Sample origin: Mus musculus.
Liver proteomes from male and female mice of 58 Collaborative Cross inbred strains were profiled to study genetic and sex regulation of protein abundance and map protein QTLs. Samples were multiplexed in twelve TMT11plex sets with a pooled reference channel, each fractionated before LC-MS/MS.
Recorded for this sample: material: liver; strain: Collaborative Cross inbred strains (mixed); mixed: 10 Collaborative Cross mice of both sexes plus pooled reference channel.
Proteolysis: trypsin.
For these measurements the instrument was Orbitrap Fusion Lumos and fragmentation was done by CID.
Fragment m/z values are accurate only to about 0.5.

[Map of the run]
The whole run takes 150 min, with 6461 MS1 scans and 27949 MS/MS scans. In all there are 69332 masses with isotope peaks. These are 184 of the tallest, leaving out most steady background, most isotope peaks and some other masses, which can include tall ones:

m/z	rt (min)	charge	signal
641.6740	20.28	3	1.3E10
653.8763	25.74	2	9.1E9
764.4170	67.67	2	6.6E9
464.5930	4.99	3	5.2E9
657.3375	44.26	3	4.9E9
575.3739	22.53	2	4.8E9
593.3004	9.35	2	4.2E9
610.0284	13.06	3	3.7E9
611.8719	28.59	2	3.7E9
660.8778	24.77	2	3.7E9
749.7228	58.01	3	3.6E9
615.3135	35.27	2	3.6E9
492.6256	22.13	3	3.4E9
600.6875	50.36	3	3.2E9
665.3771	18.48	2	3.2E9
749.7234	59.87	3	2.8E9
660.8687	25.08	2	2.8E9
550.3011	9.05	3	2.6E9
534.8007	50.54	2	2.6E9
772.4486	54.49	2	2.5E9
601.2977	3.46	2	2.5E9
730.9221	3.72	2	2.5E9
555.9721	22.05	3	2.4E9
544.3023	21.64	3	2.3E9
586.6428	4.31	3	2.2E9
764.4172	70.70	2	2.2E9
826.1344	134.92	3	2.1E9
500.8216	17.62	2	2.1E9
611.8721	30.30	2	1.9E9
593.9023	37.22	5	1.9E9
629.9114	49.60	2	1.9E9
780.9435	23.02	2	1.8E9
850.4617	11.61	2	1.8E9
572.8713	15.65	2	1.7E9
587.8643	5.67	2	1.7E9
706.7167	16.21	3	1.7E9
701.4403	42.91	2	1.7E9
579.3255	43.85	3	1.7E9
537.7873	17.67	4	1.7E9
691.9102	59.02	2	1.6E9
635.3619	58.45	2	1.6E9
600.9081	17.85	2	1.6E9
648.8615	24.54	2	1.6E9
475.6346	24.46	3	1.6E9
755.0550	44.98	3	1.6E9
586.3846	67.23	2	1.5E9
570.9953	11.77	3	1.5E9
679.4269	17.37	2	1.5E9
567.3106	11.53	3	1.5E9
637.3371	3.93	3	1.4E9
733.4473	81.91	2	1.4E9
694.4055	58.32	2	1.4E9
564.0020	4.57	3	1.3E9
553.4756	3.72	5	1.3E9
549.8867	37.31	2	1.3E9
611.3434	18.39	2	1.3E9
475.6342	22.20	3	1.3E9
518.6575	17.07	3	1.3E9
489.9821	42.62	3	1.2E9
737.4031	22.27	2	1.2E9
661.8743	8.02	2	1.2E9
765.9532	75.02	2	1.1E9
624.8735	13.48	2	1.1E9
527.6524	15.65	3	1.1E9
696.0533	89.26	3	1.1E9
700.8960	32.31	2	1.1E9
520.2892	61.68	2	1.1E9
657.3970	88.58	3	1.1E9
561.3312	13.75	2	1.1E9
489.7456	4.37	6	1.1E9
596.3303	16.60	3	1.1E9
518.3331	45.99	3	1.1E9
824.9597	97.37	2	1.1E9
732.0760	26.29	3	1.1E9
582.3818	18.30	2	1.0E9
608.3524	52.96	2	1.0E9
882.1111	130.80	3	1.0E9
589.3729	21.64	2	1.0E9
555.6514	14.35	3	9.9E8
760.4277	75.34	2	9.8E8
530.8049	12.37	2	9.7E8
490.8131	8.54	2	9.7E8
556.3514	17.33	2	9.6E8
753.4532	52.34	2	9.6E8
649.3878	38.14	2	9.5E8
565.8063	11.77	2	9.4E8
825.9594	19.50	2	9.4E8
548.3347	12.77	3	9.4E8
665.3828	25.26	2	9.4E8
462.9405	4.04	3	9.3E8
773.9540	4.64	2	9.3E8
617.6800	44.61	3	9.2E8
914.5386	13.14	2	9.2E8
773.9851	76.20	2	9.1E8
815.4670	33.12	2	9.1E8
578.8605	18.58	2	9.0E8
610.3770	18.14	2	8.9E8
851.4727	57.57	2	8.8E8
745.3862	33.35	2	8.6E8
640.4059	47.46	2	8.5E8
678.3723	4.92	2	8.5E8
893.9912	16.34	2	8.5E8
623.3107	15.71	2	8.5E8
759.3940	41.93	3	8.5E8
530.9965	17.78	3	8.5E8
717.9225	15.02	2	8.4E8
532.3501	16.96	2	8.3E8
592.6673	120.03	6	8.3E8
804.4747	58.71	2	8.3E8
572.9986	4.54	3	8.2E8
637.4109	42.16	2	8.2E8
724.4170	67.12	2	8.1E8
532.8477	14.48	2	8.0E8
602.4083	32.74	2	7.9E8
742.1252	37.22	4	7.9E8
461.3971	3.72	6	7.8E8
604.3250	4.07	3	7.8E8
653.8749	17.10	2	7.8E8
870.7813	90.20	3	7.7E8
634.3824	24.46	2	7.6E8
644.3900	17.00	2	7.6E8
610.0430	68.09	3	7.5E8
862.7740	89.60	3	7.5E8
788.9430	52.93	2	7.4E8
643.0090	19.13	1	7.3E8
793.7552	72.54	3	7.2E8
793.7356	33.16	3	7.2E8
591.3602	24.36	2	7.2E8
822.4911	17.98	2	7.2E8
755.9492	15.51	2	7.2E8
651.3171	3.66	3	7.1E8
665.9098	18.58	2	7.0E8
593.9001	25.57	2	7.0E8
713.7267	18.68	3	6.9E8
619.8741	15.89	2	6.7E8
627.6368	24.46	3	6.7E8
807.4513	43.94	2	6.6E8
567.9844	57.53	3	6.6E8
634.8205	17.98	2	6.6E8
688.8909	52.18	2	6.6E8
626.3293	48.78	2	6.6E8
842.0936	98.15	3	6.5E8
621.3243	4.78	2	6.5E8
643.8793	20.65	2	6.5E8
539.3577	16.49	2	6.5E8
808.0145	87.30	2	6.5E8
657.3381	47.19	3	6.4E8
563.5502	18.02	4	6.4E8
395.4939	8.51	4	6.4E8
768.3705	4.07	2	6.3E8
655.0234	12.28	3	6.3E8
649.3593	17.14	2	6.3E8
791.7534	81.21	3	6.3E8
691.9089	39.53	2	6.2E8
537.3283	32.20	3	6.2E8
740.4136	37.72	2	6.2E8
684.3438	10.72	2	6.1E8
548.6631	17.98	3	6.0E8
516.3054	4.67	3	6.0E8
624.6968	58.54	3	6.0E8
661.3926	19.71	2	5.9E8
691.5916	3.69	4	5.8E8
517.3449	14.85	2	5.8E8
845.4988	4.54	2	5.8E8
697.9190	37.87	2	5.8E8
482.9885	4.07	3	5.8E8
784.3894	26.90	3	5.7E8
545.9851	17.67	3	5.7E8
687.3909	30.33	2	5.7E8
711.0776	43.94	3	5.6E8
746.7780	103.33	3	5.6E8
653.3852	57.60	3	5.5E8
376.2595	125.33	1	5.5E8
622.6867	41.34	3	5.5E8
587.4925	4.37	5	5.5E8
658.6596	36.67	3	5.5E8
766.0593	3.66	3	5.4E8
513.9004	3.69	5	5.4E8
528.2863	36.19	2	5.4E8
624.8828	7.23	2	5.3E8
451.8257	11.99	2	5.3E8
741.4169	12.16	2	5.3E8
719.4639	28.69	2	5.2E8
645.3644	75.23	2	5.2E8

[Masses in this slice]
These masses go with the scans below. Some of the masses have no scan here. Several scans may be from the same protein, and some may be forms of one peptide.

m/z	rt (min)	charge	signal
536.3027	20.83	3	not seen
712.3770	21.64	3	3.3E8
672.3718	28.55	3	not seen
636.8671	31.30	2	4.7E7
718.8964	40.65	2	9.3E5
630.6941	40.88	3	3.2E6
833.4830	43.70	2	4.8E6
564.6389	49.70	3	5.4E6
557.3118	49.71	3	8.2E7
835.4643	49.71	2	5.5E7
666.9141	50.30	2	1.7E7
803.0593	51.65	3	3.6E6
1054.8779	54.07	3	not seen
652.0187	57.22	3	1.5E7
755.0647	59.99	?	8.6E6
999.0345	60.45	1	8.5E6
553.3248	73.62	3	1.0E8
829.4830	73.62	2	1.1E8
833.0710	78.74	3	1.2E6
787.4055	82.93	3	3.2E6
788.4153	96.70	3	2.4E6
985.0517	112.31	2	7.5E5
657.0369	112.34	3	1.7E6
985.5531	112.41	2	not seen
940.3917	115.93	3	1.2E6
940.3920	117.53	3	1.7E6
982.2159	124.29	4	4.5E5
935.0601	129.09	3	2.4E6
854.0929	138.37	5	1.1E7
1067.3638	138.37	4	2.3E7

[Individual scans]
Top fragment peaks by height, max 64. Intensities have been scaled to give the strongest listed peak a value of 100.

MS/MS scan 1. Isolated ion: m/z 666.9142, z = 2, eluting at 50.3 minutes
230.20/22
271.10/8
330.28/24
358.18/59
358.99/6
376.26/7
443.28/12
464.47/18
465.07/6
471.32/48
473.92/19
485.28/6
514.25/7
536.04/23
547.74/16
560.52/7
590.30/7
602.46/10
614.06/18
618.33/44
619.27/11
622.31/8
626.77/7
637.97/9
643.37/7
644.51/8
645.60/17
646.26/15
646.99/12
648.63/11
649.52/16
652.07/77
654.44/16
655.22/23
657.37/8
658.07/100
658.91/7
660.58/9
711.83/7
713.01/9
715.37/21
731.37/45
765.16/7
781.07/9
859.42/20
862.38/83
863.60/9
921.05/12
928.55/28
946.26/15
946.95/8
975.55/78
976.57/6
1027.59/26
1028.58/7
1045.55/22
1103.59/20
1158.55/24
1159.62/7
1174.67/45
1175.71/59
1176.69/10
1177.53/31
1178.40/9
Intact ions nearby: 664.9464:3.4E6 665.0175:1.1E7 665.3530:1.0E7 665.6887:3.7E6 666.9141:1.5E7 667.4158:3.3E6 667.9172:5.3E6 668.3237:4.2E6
What each peak is: 271.10 [y2-17], 330.28 [a1], 358.18 [b1], 358.99 [b1 13C], 443.28 [a2], 471.32 [b2], 590.30 [a3], 618.33 [b3], 619.27 [b3 13C], 658.07 [precursor-18(2+)], 715.37 [y6], 731.37 [b4], 859.42 [b5], 862.38 [y7], 928.55 [b6-18], 975.55 [y8], 976.57 [y8 13C], 1027.59 [b7-18], 1045.55 [b7], 1158.55 [b8], 1159.62 [b8 13C]
Candidate sequences:
  [TMT6plex]-QIFIQSVIR (0.99)
Source protein: Chitinase-like protein 3 (Chil3, O35744)

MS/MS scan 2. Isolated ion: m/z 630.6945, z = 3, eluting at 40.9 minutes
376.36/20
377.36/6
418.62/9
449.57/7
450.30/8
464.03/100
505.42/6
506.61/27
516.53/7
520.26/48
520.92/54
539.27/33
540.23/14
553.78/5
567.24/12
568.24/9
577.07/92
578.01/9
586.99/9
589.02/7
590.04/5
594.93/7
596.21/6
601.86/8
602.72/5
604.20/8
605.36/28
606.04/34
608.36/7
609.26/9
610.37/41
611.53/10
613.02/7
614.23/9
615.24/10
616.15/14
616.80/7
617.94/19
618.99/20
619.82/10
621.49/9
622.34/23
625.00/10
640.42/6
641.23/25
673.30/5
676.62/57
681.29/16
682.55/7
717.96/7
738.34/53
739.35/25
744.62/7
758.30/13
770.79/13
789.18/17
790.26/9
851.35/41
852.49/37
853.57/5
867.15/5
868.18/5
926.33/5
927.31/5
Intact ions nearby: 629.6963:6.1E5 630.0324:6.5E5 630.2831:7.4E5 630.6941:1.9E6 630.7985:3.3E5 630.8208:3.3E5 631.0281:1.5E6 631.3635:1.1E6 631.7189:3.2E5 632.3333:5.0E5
What each peak is: 376.36 [y1], 377.36 [y1 13C], 464.03 [b7(2+)], 520.26 [b8(2+)], 539.27 [y2], 540.23 [y2 13C], 577.07 [b9(2+)], 605.36 [b10(2+)], 610.37 [y3], 611.53 [y3 13C], 625.00 [precursor-18(3+)], 641.23 [b11(2+)], 676.62 [b12(2+)], 681.29 [y4], 738.34 [y5], 739.35 [y5 13C], 789.18 [b6], 790.26 [b6 13C], 851.35 [y6], 926.33 [b7]
Candidate sequences:
  [TMT6plex]-AGGTLC[Carbamidomethyl]HILGAAYK[TMT6plex] (0.99)
Source protein: SWI/SNF complex subunit SMARCC1 (Smarcc1, P97496)

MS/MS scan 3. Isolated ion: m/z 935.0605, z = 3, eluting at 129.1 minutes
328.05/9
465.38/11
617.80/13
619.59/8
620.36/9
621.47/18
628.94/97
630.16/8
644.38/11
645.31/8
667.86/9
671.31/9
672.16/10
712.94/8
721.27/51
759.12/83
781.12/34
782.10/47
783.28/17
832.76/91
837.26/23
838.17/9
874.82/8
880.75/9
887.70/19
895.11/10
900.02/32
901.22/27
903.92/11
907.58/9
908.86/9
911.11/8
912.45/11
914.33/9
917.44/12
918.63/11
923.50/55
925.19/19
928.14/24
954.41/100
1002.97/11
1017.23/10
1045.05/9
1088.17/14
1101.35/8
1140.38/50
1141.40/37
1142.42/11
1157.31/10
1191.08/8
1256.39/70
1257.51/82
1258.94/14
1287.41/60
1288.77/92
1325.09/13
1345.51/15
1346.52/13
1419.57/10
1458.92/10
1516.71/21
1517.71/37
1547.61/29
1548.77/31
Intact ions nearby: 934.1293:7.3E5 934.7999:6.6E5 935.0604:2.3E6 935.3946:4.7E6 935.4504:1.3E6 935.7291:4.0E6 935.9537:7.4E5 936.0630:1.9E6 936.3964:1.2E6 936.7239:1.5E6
What each peak is: 465.38 [y7(2+)], 628.94 [y10(2+)], 644.38 [b8(2+)], 759.12 [y12(2+)], 781.12 [b4], 782.10 [y6], 783.28 [y6 13C], 832.76 [y13(2+)], 880.75 [b12(2+) or y14-18(2+)], 928.14 [b5], 1140.38 [b7], 1141.40 [b7 13C], 1157.31 [y18(2+)], 1256.39 [y10], 1287.41 [b8], 1419.57 [y11], 1516.71 [y12], 1547.61 [b10], 1548.77 [b10 13C]
Candidate sequences:
  [TMT6plex]-EMMC[Carbamidomethyl]FPDFPYPDDFPNFMHH (0.99)
Source protein: Flavin-containing monooxygenase 3 (Fmo3, P97501)

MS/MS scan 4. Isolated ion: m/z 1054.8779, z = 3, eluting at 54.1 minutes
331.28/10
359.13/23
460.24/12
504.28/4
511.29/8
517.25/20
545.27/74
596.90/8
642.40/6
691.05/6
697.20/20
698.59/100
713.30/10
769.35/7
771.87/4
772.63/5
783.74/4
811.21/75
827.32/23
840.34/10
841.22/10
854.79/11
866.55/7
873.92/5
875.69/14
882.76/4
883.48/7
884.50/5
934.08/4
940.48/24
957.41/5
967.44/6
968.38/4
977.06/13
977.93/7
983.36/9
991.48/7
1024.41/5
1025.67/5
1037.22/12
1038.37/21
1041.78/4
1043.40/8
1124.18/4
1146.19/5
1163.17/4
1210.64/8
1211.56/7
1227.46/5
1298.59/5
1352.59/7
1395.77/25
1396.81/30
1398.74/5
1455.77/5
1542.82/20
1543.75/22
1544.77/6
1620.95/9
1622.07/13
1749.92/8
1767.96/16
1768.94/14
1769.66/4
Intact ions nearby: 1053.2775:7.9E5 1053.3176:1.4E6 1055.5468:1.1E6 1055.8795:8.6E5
What each peak is: 359.13 [y1-17], 460.24 [b2], 504.28 [y2], 698.59 [y10(2+)], 769.35 [b5], 771.87 [b14(2+)], 811.21 [y12(2+)], 840.34 [b6], 854.79 [y13(2+)], 866.55 [y5], 875.69 [b16-18(2+)], 967.44 [y6], 968.38 [y6 13C], 977.06 [y16(2+)], 1024.41 [b8], 1210.64 [b10], 1211.56 [b10 13C], 1298.59 [y9], 1352.59 [y24(2+)], 1395.77 [y10], 1398.74 [b12], 1455.77 [b13], 1542.82 [b14], 1543.75 [b14 13C], 1620.95 [y12], 1749.92 [b16-18], 1767.96 [b16], 1768.94 [b16 13C]
Candidate sequences:
  [TMT6plex]-MVPPDAPSSVSTGSPQPPSFTYAQQK[TMT6plex] (0.99)
Source protein: Zyxin (Zyx, Q62523)

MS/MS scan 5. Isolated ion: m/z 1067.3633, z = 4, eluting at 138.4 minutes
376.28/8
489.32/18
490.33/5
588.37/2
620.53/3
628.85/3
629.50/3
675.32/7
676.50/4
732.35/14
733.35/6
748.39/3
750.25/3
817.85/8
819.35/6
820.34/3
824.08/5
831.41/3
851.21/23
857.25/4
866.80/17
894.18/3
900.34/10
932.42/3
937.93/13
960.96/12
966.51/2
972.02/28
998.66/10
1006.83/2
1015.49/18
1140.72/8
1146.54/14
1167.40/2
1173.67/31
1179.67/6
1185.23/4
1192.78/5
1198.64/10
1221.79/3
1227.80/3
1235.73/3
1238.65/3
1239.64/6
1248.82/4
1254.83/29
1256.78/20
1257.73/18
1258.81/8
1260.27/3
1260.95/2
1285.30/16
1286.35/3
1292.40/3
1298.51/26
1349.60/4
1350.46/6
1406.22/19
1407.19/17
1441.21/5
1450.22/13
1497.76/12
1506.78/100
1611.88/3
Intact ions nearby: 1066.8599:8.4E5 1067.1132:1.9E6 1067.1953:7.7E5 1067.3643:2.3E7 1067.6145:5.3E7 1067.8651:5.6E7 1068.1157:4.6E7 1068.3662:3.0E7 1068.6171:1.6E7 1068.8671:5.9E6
What each peak is: 376.28 [y1], 489.32 [y2], 490.33 [y2 13C], 588.37 [y3], 628.85 [y10(2+)], 675.32 [y4], 732.35 [y5], 733.35 [y5 13C], 748.39 [b5], 819.35 [b6], 820.34 [b6 13C], 831.41 [y6], 866.80 [b15(2+)], 932.42 [y7], 972.02 [b17(2+)], 1015.49 [b18(2+)], 1173.67 [y32(3+)], 1238.65 [y10-18], 1239.64 [y10-17], 1256.78 [y10], 1257.73 [y10 13C], 1406.22 [b25(2+)]
Candidate sequences:
  [TMT6plex]-NSFGLAPAAPLQVHVPLSPNQTVEISLPLNTVGSVLK[TMT6plex] (0.90)
Source protein: AP-1 complex subunit beta-1 (Ap1b1, O35643)

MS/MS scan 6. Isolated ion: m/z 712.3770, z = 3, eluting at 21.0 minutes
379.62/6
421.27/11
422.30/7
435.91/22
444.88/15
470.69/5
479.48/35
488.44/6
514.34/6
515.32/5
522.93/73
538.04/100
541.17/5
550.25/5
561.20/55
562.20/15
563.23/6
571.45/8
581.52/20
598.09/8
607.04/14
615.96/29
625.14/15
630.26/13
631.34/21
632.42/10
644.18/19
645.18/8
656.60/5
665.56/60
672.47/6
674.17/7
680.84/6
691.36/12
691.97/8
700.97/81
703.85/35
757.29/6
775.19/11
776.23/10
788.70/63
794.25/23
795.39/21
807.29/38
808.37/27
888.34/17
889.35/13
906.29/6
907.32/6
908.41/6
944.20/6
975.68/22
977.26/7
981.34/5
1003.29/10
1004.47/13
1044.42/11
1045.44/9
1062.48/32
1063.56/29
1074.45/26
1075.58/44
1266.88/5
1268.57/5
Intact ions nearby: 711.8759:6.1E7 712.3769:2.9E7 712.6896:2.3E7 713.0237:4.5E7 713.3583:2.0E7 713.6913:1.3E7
What each peak is: none
Candidate sequences: no reliable match

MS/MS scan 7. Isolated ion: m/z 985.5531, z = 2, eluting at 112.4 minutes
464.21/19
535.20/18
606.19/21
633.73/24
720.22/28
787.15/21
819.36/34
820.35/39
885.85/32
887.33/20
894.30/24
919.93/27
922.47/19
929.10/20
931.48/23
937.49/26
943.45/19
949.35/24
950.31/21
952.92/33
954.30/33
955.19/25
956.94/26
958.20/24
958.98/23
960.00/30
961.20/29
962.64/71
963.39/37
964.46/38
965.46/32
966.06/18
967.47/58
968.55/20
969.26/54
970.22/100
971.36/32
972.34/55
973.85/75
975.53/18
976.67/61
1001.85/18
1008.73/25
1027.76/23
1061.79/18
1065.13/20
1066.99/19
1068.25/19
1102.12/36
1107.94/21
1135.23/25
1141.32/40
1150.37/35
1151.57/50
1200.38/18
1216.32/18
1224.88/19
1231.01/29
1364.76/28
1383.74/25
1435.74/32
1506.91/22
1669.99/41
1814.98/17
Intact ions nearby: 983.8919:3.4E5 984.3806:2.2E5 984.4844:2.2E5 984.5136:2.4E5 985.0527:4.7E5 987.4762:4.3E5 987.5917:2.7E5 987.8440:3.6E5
What each peak is: none
Candidate sequences: no confident match

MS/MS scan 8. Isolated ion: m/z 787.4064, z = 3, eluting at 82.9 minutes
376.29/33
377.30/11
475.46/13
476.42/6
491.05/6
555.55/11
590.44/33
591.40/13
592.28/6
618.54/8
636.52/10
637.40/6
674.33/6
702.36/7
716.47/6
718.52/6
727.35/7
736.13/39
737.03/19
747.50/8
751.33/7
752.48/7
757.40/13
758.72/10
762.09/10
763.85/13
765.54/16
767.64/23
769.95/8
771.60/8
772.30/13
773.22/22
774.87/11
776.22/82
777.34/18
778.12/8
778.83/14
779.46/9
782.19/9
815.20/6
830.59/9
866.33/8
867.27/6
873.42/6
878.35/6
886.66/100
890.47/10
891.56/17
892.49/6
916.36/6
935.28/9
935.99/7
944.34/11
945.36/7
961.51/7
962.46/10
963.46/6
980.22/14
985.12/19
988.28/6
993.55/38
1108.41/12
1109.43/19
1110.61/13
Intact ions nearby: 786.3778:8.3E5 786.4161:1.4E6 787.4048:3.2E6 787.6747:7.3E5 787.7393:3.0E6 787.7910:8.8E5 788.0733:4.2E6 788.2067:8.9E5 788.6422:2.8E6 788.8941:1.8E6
What each peak is: 376.29 [y1], 377.30 [y1 13C], 475.46 [y2], 590.44 [y3], 591.40 [y3 13C], 636.52 [b8(2+)], 702.36 [b4-17], 736.13 [b10(2+)], 776.22 [y4], 777.34 [y4 13C], 866.33 [b5], 867.27 [b5 13C], 873.42 [y5-17], 890.47 [y5], 962.46 [b6-17], 963.46 [b6-17 13C], 1108.41 [b7]
Candidate sequences:
  [TMT6plex]-MTQEFLEYQANWDVK[TMT6plex] (0.99)
Source protein: Epididymis-specific alpha-mannosidase (Man2b2, O54782)

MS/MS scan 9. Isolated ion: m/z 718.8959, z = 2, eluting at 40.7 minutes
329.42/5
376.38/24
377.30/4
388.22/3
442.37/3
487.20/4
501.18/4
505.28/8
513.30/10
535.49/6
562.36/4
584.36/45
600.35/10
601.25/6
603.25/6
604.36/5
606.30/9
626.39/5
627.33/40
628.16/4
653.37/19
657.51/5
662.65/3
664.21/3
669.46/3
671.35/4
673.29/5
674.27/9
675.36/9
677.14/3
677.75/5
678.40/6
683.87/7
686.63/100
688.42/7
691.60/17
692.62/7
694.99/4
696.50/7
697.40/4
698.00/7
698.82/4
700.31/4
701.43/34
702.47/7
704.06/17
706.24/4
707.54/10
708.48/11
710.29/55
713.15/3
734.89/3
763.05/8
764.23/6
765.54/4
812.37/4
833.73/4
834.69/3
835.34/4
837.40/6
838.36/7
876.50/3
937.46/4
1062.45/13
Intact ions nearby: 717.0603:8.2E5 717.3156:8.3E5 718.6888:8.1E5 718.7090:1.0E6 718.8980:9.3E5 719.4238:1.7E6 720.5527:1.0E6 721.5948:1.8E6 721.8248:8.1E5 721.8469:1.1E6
What each peak is: 376.38 [y1], 377.30 [y1 13C], 388.22 [b3], 501.18 [b4], 600.35 [b5], 603.25 [y3], 674.27 [y4], 837.40 [y5]
Candidate sequences:
  [Acetyl]-SEEIVYANLK[TMT6plex] (0.98)
Source protein: C-type lectin domain family 12 member A (Clec12a, Q504P2)

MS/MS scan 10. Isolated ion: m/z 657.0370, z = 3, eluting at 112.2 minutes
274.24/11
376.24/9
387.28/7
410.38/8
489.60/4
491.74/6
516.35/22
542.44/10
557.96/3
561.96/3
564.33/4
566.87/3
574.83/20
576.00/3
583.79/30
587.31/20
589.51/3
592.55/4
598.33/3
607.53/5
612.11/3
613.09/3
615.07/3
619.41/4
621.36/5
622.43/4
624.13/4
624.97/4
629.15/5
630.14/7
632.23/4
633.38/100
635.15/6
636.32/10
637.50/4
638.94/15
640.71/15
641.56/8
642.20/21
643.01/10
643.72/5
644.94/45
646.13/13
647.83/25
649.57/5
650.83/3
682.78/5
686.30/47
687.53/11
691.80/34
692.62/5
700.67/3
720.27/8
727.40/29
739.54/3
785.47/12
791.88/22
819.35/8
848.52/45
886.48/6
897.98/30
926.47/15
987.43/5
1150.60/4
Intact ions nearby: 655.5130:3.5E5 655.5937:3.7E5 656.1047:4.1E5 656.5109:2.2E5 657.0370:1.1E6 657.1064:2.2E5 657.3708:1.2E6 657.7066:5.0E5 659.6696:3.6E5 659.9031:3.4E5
What each peak is: 274.24 [y2], 387.28 [y3], 516.35 [y4], 542.44 [b8(2+)], 583.79 [b9-18(2+)], 587.31 [y5], 633.38 [b10-18(2+)], 642.20 [b10(2+)], 686.30 [y6], 691.80 [b11(2+)], 720.27 [b5], 727.40 [b12(2+)], 785.47 [y7], 791.88 [b13(2+)], 819.35 [b6], 848.52 [b14(2+)], 886.48 [y8], 897.98 [b15(2+)], 987.43 [y9], 1150.60 [y10]
Candidate sequences:
  [TMT6plex]-AYAANVYTTVVAELVR (0.99)
Source protein: Epididymis-specific alpha-mannosidase (Man2b2, O54782)

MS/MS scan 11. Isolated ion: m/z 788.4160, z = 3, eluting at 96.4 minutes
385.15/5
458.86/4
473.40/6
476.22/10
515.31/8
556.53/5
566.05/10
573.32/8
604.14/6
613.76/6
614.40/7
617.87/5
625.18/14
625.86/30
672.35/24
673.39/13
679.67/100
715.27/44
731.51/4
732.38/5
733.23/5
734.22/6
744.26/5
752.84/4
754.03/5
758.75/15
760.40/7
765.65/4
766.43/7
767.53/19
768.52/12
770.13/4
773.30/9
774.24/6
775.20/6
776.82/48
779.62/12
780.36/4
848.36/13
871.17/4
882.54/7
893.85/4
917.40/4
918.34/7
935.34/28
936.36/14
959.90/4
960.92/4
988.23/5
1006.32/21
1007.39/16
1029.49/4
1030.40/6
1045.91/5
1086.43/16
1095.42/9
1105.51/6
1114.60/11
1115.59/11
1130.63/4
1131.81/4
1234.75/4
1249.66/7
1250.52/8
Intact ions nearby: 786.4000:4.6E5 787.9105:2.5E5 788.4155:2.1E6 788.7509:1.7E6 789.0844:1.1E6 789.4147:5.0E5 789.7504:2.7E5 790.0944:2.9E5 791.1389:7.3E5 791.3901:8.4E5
What each peak is: 476.22 [y4], 573.32 [b3], 672.35 [b4], 673.39 [b4 13C], 679.67 [b10(2+)], 715.27 [b11(2+) or y6-18], 733.23 [y6], 758.75 [b12(2+)], 848.36 [y7], 882.54 [b6], 917.40 [y8-18], 918.34 [y8-17], 935.34 [y8], 936.36 [y8 13C], 1006.32 [y9], 1007.39 [y9 13C], 1029.49 [b7], 1095.42 [b18(2+)], 1130.63 [b8]
Candidate sequences:
  [TMT6plex]-TEIVPLFTNLASDEQDSVR (0.99)
Source protein: Serine/threonine-protein phosphatase 2A 65 kDa regulatory subunit A beta isoform (Ppp2r1b, Q7TNP2)

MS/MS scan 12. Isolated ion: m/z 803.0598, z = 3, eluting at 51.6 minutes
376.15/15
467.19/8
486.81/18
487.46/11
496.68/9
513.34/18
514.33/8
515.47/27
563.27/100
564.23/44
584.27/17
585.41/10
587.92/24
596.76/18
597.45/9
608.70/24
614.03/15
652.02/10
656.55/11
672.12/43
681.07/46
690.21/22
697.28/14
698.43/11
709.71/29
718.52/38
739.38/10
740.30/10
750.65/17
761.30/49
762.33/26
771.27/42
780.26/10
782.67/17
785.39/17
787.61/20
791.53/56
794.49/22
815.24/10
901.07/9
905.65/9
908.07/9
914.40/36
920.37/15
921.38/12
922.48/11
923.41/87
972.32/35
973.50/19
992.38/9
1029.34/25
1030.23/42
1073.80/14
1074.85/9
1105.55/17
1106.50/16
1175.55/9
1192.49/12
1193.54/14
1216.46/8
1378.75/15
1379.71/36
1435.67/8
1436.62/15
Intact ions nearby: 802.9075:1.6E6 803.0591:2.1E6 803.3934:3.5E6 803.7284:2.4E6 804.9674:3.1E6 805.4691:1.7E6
What each peak is: 486.81 [y9(2+)], 515.47 [y10(2+)], 563.27 [y5], 564.23 [y5 13C], 608.70 [y11(2+)], 652.02 [y12(2+)], 681.07 [b10-18(2+)], 690.21 [b10(2+)], 718.52 [b11(2+)], 761.30 [y7], 762.33 [y7 13C], 920.37 [b6], 923.41 [b15(2+)], 972.32 [y9], 973.50 [y9 13C], 1029.34 [y10], 1073.80 [b18(2+)], 1105.55 [b8], 1175.55 [b9-17], 1192.49 [b9], 1378.75 [b10], 1435.67 [b11]
Candidate sequences:
  [TMT6plex]-NNFSDLGQSWGPNPTPGFSR (0.90)
Source protein: Uncharacterized protein C6orf132 homolog (Q91Z58)

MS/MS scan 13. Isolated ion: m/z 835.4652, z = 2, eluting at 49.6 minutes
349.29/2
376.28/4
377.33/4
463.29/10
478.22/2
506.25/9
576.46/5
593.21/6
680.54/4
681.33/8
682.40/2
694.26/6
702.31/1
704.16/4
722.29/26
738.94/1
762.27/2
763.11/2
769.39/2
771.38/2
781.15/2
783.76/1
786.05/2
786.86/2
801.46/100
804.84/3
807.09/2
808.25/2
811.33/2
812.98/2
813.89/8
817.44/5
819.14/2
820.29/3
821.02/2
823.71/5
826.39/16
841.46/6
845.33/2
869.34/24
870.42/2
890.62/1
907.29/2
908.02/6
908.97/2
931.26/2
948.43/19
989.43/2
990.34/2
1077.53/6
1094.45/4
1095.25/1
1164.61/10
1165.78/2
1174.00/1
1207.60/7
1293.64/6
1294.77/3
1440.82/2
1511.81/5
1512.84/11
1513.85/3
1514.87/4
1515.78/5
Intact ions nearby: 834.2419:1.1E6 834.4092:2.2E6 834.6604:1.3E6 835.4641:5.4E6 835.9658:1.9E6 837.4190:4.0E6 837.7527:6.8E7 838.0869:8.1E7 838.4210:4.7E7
What each peak is: 376.28 [y1], 463.29 [y2], 478.22 [a2], 506.25 [b2], 576.46 [y3], 593.21 [b3], 694.26 [a4], 722.29 [b4], 801.46 [y5], 826.39 [precursor-18(2+)], 841.46 [a5], 869.34 [b5], 870.42 [b5 13C], 948.43 [y6 or b6-18], 1094.45 [b7], 1164.61 [y8], 1165.78 [y8 13C], 1207.60 [b8], 1293.64 [y9], 1294.77 [y9 13C]
Candidate sequences:
  [TMT6plex]-FESEFPQISK[TMT6plex] (0.99)
Source protein: Histidine-rich glycoprotein (Hrg, Q9ESB3)

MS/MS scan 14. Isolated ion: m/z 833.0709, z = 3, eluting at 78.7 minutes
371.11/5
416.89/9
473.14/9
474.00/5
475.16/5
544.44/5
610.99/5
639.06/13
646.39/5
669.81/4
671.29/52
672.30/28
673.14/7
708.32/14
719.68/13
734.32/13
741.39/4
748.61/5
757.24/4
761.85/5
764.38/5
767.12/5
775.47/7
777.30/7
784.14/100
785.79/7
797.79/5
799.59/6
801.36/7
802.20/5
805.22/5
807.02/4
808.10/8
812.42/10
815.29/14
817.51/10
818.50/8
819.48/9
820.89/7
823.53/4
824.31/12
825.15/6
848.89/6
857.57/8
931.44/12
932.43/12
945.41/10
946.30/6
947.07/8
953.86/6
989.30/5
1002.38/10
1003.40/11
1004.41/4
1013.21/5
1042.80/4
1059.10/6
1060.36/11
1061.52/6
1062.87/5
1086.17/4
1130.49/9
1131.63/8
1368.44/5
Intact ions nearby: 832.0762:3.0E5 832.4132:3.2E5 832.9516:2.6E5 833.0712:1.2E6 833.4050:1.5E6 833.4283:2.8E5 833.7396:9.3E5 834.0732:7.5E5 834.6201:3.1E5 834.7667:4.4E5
What each peak is: 416.89 [b5(2+)], 473.14 [b2], 475.16 [y3], 639.06 [y10(2+)], 671.29 [y5], 719.68 [y11(2+)], 784.14 [b11(2+) or y6], 815.29 [b5-17], 824.31 [y13-18(2+)], 931.44 [y7], 945.41 [b6], 946.30 [b6 13C], 1002.38 [y8], 1003.40 [b15-18(2+) or b15-17(2+)], 1060.36 [b7], 1061.52 [b7 13C], 1130.49 [y9], 1131.63 [y9 13C]
Candidate sequences:
  [TMT6plex]-QDAQC[Carbamidomethyl]IDC[Carbamidomethyl]FQAFLPVHYR (0.99)
Source protein: GPI alpha-1,4-mannosyltransferase I, stabilizing subunit (Pigx, Q99LV7)

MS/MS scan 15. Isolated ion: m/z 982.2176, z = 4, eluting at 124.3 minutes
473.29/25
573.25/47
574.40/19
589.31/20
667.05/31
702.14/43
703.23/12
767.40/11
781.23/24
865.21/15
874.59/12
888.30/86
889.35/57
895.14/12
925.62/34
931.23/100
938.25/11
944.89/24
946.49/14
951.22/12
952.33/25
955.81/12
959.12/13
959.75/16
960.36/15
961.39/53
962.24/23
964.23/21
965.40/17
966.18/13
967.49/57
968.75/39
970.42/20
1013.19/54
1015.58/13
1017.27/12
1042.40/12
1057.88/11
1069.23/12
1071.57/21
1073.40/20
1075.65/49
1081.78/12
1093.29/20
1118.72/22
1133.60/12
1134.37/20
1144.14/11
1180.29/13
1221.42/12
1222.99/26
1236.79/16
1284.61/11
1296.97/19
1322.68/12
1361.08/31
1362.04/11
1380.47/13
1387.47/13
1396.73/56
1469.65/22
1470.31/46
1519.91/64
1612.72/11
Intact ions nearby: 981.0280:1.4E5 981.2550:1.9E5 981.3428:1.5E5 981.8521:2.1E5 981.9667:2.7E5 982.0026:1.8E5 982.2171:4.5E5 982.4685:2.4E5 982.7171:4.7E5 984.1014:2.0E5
What each peak is: 573.25 [y5], 574.40 [y5 13C], 667.05 [b10(2+) or y11(2+)], 702.14 [y6], 703.23 [y6 13C], 888.30 [y7], 889.35 [y7 13C], 959.75 [b15(2+)], 970.42 [y8-17], 1013.19 [b7], 1017.27 [b16(2+)], 1069.23 [y18(2+)], 1073.40 [b17(2+)], 1134.37 [y9], 1296.97 [b21(2+)], 1361.08 [b22(2+)], 1387.47 [b23-18(2+)], 1396.73 [b23(2+)], 1470.31 [b24(2+)], 1519.91 [b25(2+)], 1612.72 [b26(2+)]
Candidate sequences:
  [TMT6plex]-HAQGGM[Oxidation]WYGVDINN[Deamidated]ENIADNFQAFVWEPAMVR (0.20)
  [TMT6plex]-HAQGGM[Oxidation]WYGVDIN[Deamidated]NENIADNFQAFVWEPAMVR (0.15)
  [TMT6plex]-HAQGGM[Oxidation]WYGVDINNENIADNFQAFVWEPAMVR with an M+1 precursor (0.15)
  [TMT6plex]-HAQGGM[Oxidation]WYGVDINNEN[Deamidated]IADNFQAFVWEPAMVR (0.15)
Source protein: T-complex protein 1 subunit eta (Cct7, P80313), if the peptide is right

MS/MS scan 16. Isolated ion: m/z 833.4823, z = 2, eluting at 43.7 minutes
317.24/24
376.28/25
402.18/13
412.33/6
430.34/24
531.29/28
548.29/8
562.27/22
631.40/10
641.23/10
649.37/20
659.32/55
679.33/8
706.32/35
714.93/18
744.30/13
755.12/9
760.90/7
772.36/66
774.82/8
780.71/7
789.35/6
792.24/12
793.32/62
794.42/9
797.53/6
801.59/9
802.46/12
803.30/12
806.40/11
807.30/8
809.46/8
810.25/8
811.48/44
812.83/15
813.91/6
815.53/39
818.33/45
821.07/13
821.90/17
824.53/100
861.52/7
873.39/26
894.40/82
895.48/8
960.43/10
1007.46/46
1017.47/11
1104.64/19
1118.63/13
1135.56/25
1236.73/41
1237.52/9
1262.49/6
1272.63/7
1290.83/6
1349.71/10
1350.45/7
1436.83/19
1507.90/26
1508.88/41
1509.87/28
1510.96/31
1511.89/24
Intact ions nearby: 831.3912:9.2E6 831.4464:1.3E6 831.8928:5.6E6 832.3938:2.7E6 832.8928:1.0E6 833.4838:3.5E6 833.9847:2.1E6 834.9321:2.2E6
What each peak is: 317.24 [b1], 376.28 [y1], 402.18 [a2], 412.33 [b2-18], 430.34 [b2], 531.29 [b3], 562.27 [y2], 631.40 [a4 or y3-18], 641.23 [b4-18], 649.37 [y3], 659.32 [b4], 706.32 [y4], 772.36 [b5], 793.32 [y5], 794.42 [y5 13C], 824.53 [precursor-18(2+)], 873.39 [b6], 894.40 [y6], 895.48 [y6 13C], 960.43 [b7], 1007.46 [y7], 1017.47 [b8], 1104.64 [b9], 1118.63 [y8-17], 1135.56 [y8], 1236.73 [y9], 1272.63 [b10-18], 1349.71 [y10]
Candidate sequences:
  [TMT6plex]-SITQLTSGSWK[TMT6plex] (0.99)
Source protein: Alkylglycerol monooxygenase (Agmo, Q8BS35)

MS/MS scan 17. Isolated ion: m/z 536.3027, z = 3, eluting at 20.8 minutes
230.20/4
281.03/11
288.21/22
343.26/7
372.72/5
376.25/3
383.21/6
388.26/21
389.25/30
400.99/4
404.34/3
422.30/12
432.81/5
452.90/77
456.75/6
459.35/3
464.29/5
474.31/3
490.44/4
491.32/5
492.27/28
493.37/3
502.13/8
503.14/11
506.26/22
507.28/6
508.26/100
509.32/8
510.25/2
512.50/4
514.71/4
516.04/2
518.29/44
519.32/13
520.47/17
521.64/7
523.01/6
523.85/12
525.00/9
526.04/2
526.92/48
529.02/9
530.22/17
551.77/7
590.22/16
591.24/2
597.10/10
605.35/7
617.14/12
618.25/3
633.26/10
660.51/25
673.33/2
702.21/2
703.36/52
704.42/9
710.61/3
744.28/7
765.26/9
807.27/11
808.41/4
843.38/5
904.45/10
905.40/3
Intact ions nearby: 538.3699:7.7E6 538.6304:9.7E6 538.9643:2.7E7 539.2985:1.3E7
What each peak is: 288.21 [y2], 404.34 [y7(2+)], 452.90 [y8(2+)], 459.35 [b2], 506.26 [b7(2+)], 530.22 [precursor-18(3+)], 590.22 [b3], 591.24 [b3 13C], 597.10 [y5], 660.51 [b10(2+)], 703.36 [b4], 704.42 [b4 13C], 807.27 [y7], 808.41 [y7 13C], 904.45 [y8], 905.40 [y8 13C]
Candidate sequences:
  [TMT6plex]-QTMIPPLGHDLR (0.99)
Source protein: Peroxisomal succinyl-coenzyme A thioesterase (Acot4, Q8BWN8)

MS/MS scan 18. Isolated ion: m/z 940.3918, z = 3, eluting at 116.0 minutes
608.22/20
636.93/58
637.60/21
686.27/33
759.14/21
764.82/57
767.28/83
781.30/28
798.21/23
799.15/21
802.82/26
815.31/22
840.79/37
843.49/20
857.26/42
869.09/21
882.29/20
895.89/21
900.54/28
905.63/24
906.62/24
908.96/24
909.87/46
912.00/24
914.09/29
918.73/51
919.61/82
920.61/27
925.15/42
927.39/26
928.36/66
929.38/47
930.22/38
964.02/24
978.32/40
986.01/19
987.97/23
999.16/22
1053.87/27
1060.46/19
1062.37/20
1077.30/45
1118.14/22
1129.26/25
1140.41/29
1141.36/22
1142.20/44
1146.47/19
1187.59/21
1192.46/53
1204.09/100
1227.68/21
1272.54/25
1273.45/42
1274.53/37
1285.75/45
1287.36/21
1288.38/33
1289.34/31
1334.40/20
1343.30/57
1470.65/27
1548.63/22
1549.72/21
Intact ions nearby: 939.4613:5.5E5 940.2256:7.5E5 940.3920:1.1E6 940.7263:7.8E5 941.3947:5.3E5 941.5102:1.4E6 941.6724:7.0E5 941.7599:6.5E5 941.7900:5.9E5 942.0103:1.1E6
Against scan 3, the neutral mass is about 15.99 Da heavier. The peaks in common include that scan's b4, b5, b7 and b8. Shifted by that mass, divided by the ion's charge: that scan's y6 to 798.21, y10 to 1272.54, y10(2+) to 636.93, y12(2+) to 767.28, y13(2+) to 840.79.
What each peak is: 636.93 [y10(2+)], 767.28 [y12(2+)], 781.30 [b4], 798.21 [y6], 840.79 [y13(2+)], 927.39 [y7-18], 928.36 [b5], 929.38 [b5 13C], 1060.46 [y8], 1140.41 [b7], 1141.36 [b7 13C], 1272.54 [y10], 1287.36 [b8]
Candidate sequences:
  [TMT6plex]-EMMC[Carbamidomethyl]FPDFPYPDDFPNFM[Oxidation]HH (0.75)
Source protein: Flavin-containing monooxygenase 3 (Fmo3, P97501), if the peptide is right

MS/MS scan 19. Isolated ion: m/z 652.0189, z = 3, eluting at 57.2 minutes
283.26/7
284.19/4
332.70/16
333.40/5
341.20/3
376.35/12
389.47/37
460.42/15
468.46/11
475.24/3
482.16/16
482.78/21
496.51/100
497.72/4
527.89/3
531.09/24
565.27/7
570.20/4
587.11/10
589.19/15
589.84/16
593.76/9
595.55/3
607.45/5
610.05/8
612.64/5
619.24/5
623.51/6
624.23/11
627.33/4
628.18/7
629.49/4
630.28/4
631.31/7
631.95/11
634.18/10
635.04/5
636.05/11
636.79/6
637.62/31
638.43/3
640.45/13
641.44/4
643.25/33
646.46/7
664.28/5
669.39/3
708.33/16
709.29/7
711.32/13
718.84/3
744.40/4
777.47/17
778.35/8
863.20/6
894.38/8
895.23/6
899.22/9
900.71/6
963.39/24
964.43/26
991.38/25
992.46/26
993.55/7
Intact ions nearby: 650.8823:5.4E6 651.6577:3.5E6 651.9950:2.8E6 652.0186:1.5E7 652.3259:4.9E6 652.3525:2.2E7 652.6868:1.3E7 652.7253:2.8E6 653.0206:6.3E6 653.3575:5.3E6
What each peak is: 332.70 [b4(2+)], 376.35 [y1], 389.47 [b5(2+)], 482.78 [b6(2+)], 496.51 [y6(2+)], 531.09 [b7(2+)], 565.27 [b3], 589.19 [y7(2+)], 624.23 [b8(2+)], 643.25 [b9-18(2+)], 664.28 [b4], 708.33 [y4], 709.29 [y4 13C], 777.47 [b5], 778.35 [b5 13C], 894.38 [y5], 963.39 [b6], 991.38 [y6]
Candidate sequences:
  [TMT6plex]-TPHVLWPWGC[Carbamidomethyl]DK[TMT6plex] (0.99)
Source protein: Epididymis-specific alpha-mannosidase (Man2b2, O54782)

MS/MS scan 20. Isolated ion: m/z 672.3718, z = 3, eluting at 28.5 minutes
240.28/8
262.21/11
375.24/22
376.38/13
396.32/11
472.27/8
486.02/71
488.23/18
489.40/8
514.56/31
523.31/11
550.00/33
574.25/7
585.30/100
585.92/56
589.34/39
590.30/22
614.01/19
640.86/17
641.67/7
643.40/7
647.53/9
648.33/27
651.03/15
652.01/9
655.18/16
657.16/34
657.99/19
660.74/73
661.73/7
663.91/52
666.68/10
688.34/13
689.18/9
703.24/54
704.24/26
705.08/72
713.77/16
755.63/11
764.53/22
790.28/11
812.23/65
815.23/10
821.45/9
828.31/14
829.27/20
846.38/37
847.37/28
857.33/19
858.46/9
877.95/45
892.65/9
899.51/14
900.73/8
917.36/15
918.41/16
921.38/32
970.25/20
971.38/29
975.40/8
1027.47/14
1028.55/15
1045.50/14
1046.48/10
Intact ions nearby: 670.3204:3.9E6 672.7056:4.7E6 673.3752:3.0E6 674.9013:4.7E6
What each peak is: 262.21 [y2], 375.24 [y3], 488.23 [y4], 523.31 [y10(2+)], 550.00 [b8(2+)], 574.25 [b3], 585.30 [b9(2+)], 589.34 [y5], 614.01 [b10(2+)], 657.16 [y13(2+)], 666.68 [precursor-18(3+)], 688.34 [y6], 703.24 [b4], 704.24 [b4 13C], 705.08 [b12-18(2+)], 713.77 [b12(2+)], 764.53 [b13(2+)], 846.38 [y8], 857.33 [b6], 858.46 [b6 13C], 877.95 [b15(2+)], 917.36 [y9], 921.38 [b16(2+)], 970.25 [b7], 1045.50 [y10], 1046.48 [y10 13C]
Candidate sequences:
  [TMT6plex]-DTQEPGIQAGTVTIISR (0.99)
Source protein: Isoform Alpha of Nectin-2 (Nectin2, P32507-2) (or a close relative)

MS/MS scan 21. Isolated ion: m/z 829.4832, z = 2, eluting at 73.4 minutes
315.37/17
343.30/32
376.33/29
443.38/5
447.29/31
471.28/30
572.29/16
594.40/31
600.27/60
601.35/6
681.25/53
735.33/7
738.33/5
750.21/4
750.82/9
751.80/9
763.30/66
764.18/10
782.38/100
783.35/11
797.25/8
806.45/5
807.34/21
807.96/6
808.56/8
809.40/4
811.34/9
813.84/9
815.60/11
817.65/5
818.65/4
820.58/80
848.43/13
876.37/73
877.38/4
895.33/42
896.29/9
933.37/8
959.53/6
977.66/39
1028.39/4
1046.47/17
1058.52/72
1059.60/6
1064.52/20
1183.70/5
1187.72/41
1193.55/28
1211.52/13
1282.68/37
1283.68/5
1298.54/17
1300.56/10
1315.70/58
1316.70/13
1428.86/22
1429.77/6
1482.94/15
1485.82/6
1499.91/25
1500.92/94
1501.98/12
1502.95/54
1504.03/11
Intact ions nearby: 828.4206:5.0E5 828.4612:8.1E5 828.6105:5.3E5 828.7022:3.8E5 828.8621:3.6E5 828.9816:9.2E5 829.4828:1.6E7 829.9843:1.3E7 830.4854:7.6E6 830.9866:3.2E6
What each peak is: 315.37 [a1], 343.30 [b1], 376.33 [y1], 443.38 [a2], 447.29 [y2], 471.28 [b2], 572.29 [a3], 594.40 [y3], 600.27 [b3], 601.35 [b3 13C], 681.25 [y4], 735.33 [a4], 763.30 [b4], 764.18 [b4 13C], 782.38 [y5], 783.35 [y5 13C], 820.58 [precursor-18(2+)], 848.43 [a5], 876.37 [b5], 895.33 [y6], 896.29 [y6 13C], 959.53 [b6-18], 977.66 [b6], 1046.47 [b7-18], 1058.52 [y7], 1059.60 [y7 13C], 1064.52 [b7], 1183.70 [a8], 1187.72 [y8], 1193.55 [b8-18], 1211.52 [b8], 1282.68 [b9], 1283.68 [b9 13C], 1298.54 [y9-17], 1315.70 [y9], 1316.70 [y9 13C]
Candidate sequences:
  [TMT6plex]-LQEYITSFAK[TMT6plex] (0.99)
Source protein: Flavin-containing monooxygenase 3 (Fmo3, P97501)

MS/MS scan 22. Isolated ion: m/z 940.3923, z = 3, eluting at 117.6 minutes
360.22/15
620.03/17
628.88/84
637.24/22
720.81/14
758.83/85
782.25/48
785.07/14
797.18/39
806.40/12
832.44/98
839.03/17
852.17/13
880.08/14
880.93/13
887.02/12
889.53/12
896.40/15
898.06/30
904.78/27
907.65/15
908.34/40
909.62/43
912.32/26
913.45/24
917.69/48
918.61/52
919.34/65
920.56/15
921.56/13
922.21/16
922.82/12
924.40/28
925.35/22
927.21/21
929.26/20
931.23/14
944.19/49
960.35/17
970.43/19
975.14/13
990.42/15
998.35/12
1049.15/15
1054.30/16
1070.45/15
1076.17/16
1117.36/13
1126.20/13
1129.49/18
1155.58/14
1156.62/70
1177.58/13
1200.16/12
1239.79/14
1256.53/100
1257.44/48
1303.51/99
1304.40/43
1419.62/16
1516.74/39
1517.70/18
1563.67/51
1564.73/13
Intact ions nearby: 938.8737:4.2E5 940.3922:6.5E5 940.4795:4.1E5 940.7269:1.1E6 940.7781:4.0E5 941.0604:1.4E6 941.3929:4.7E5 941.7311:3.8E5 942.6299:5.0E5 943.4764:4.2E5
Against scan 3, this peptide measures about 16.00 Da heavier. Shared peaks include that scan's y6, y10, y10(2+), y11, y12, y12(2+) and y13(2+). Shifted by that mass: scan 3's b4 to 797.18, b5 to 944.19, b7 to 1156.62, b8 to 1303.51, b10 to 1563.67.
What each peak is: 628.88 [y10(2+)], 637.24 [b3], 758.83 [y12(2+)], 782.25 [y6], 797.18 [b4], 832.44 [y13(2+)], 912.32 [y7-17], 929.26 [y7], 944.19 [b5], 1156.62 [b7], 1256.53 [y10], 1257.44 [y10 13C], 1303.51 [b8], 1304.40 [b8 13C], 1419.62 [y11], 1516.74 [y12], 1517.70 [y12 13C], 1563.67 [b10], 1564.73 [b10 13C]
Candidate sequences:
  [TMT6plex]-EM[Oxidation]MC[Carbamidomethyl]FPDFPYPDDFPNFMHH (0.60)
  [TMT6plex]-EMM[Oxidation]C[Carbamidomethyl]FPDFPYPDDFPNFMHH (0.35)
Source protein: Flavin-containing monooxygenase 3 (Fmo3, P97501)

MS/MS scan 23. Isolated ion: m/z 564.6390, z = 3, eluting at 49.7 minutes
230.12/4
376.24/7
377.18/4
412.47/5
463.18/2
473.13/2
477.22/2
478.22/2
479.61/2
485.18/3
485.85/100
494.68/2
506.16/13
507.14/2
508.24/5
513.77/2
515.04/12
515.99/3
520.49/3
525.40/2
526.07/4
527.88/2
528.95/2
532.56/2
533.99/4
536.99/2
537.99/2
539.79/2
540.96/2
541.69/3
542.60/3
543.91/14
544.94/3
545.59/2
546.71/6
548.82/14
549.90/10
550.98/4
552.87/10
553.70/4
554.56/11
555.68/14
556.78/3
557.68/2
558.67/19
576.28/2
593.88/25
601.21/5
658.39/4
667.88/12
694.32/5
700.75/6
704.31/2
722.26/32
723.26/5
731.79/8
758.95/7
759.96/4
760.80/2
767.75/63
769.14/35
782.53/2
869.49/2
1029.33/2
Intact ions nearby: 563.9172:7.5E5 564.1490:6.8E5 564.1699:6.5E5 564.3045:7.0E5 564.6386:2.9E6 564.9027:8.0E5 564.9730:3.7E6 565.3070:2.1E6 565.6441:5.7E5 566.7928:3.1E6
What each peak is: none
Candidate sequences: no confident match

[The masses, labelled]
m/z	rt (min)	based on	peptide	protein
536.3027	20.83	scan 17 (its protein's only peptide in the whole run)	[TMT6plex]-QTMIPPLGHDLR	Acot4 (rests on one peptide)
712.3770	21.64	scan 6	no label	-
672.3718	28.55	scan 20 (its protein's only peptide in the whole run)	[TMT6plex]-DTQEPGIQAGTVTIISR	Nectin2 (or a close relative) (rests on one peptide)
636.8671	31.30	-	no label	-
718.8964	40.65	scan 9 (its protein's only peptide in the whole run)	[Acetyl]-SEEIVYANLK[TMT6plex]	Clec12a (rests on one peptide)
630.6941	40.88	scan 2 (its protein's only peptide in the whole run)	[TMT6plex]-AGGTLC[Carbamidomethyl]HILGAAYK[TMT6plex]	Smarcc1 (rests on one peptide)
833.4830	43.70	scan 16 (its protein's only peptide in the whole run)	[TMT6plex]-SITQLTSGSWK[TMT6plex]	Agmo (rests on one peptide)
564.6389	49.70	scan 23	no label	-
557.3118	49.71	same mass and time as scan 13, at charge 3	[TMT6plex]-FESEFPQISK[TMT6plex]	Hrg
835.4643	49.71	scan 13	[TMT6plex]-FESEFPQISK[TMT6plex]	Hrg
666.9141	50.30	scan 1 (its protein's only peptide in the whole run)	[TMT6plex]-QIFIQSVIR	Chil3 (rests on one peptide)
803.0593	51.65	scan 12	[TMT6plex]-NNFSDLGQSWGPNPTPGFSR	Uncharacterized protein C6orf132 homolog (Q91Z58)
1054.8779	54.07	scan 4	[TMT6plex]-MVPPDAPSSVSTGSPQPPSFTYAQQK[TMT6plex]	Zyx
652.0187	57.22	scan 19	[TMT6plex]-TPHVLWPWGC[Carbamidomethyl]DK[TMT6plex]	Man2b2
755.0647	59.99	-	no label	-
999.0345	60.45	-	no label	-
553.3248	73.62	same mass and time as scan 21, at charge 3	[TMT6plex]-LQEYITSFAK[TMT6plex]	Fmo3
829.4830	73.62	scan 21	[TMT6plex]-LQEYITSFAK[TMT6plex]	Fmo3
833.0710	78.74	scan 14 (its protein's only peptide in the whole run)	[TMT6plex]-QDAQC[Carbamidomethyl]IDC[Carbamidomethyl]FQAFLPVHYR	Pigx (rests on one peptide)
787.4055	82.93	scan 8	[TMT6plex]-MTQEFLEYQANWDVK[TMT6plex]	Man2b2
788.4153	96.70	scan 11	[TMT6plex]-TEIVPLFTNLASDEQDSVR	Ppp2r1b
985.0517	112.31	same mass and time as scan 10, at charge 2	[TMT6plex]-AYAANVYTTVVAELVR	Man2b2
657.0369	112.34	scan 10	[TMT6plex]-AYAANVYTTVVAELVR	Man2b2
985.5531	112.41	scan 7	no label	-
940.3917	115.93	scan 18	[TMT6plex]-EMMC[Carbamidomethyl]FPDFPYPDDFPNFM[Oxidation]HH (uncertain)	Fmo3, if the peptide is right
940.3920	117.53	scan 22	[TMT6plex]-EM[Oxidation]MC[Carbamidomethyl]FPDFPYPDDFPNFMHH (site uncertain)	Fmo3
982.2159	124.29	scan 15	[TMT6plex]-HAQGGM[Oxidation]WYGVDINN[Deamidated]ENIADNFQAFVWEPAMVR (only a guess)	Cct7, if the peptide is right
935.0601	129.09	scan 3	[TMT6plex]-EMMC[Carbamidomethyl]FPDFPYPDDFPNFMHH	Fmo3
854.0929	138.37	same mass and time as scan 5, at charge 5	[TMT6plex]-NSFGLAPAAPLQVHVPLSPNQTVEISLPLNTVGSVLK[TMT6plex]	Ap1b1
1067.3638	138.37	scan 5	[TMT6plex]-NSFGLAPAAPLQVHVPLSPNQTVEISLPLNTVGSVLK[TMT6plex]	Ap1b1

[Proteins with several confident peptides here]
- Scans 3, 21 and 22: 2 peptides of Flavin-containing monooxygenase 3 (Fmo3, P97501). These scans cover residues 65-84 and 87-96 of its 534 residues. Scan 18 may belong here too.
- Scans 8, 10 and 19: 3 peptides of Epididymis-specific alpha-mannosidase (Man2b2, O54782). These scans cover residues 51-66, 279-290 and 625-639 of its 1018 residues.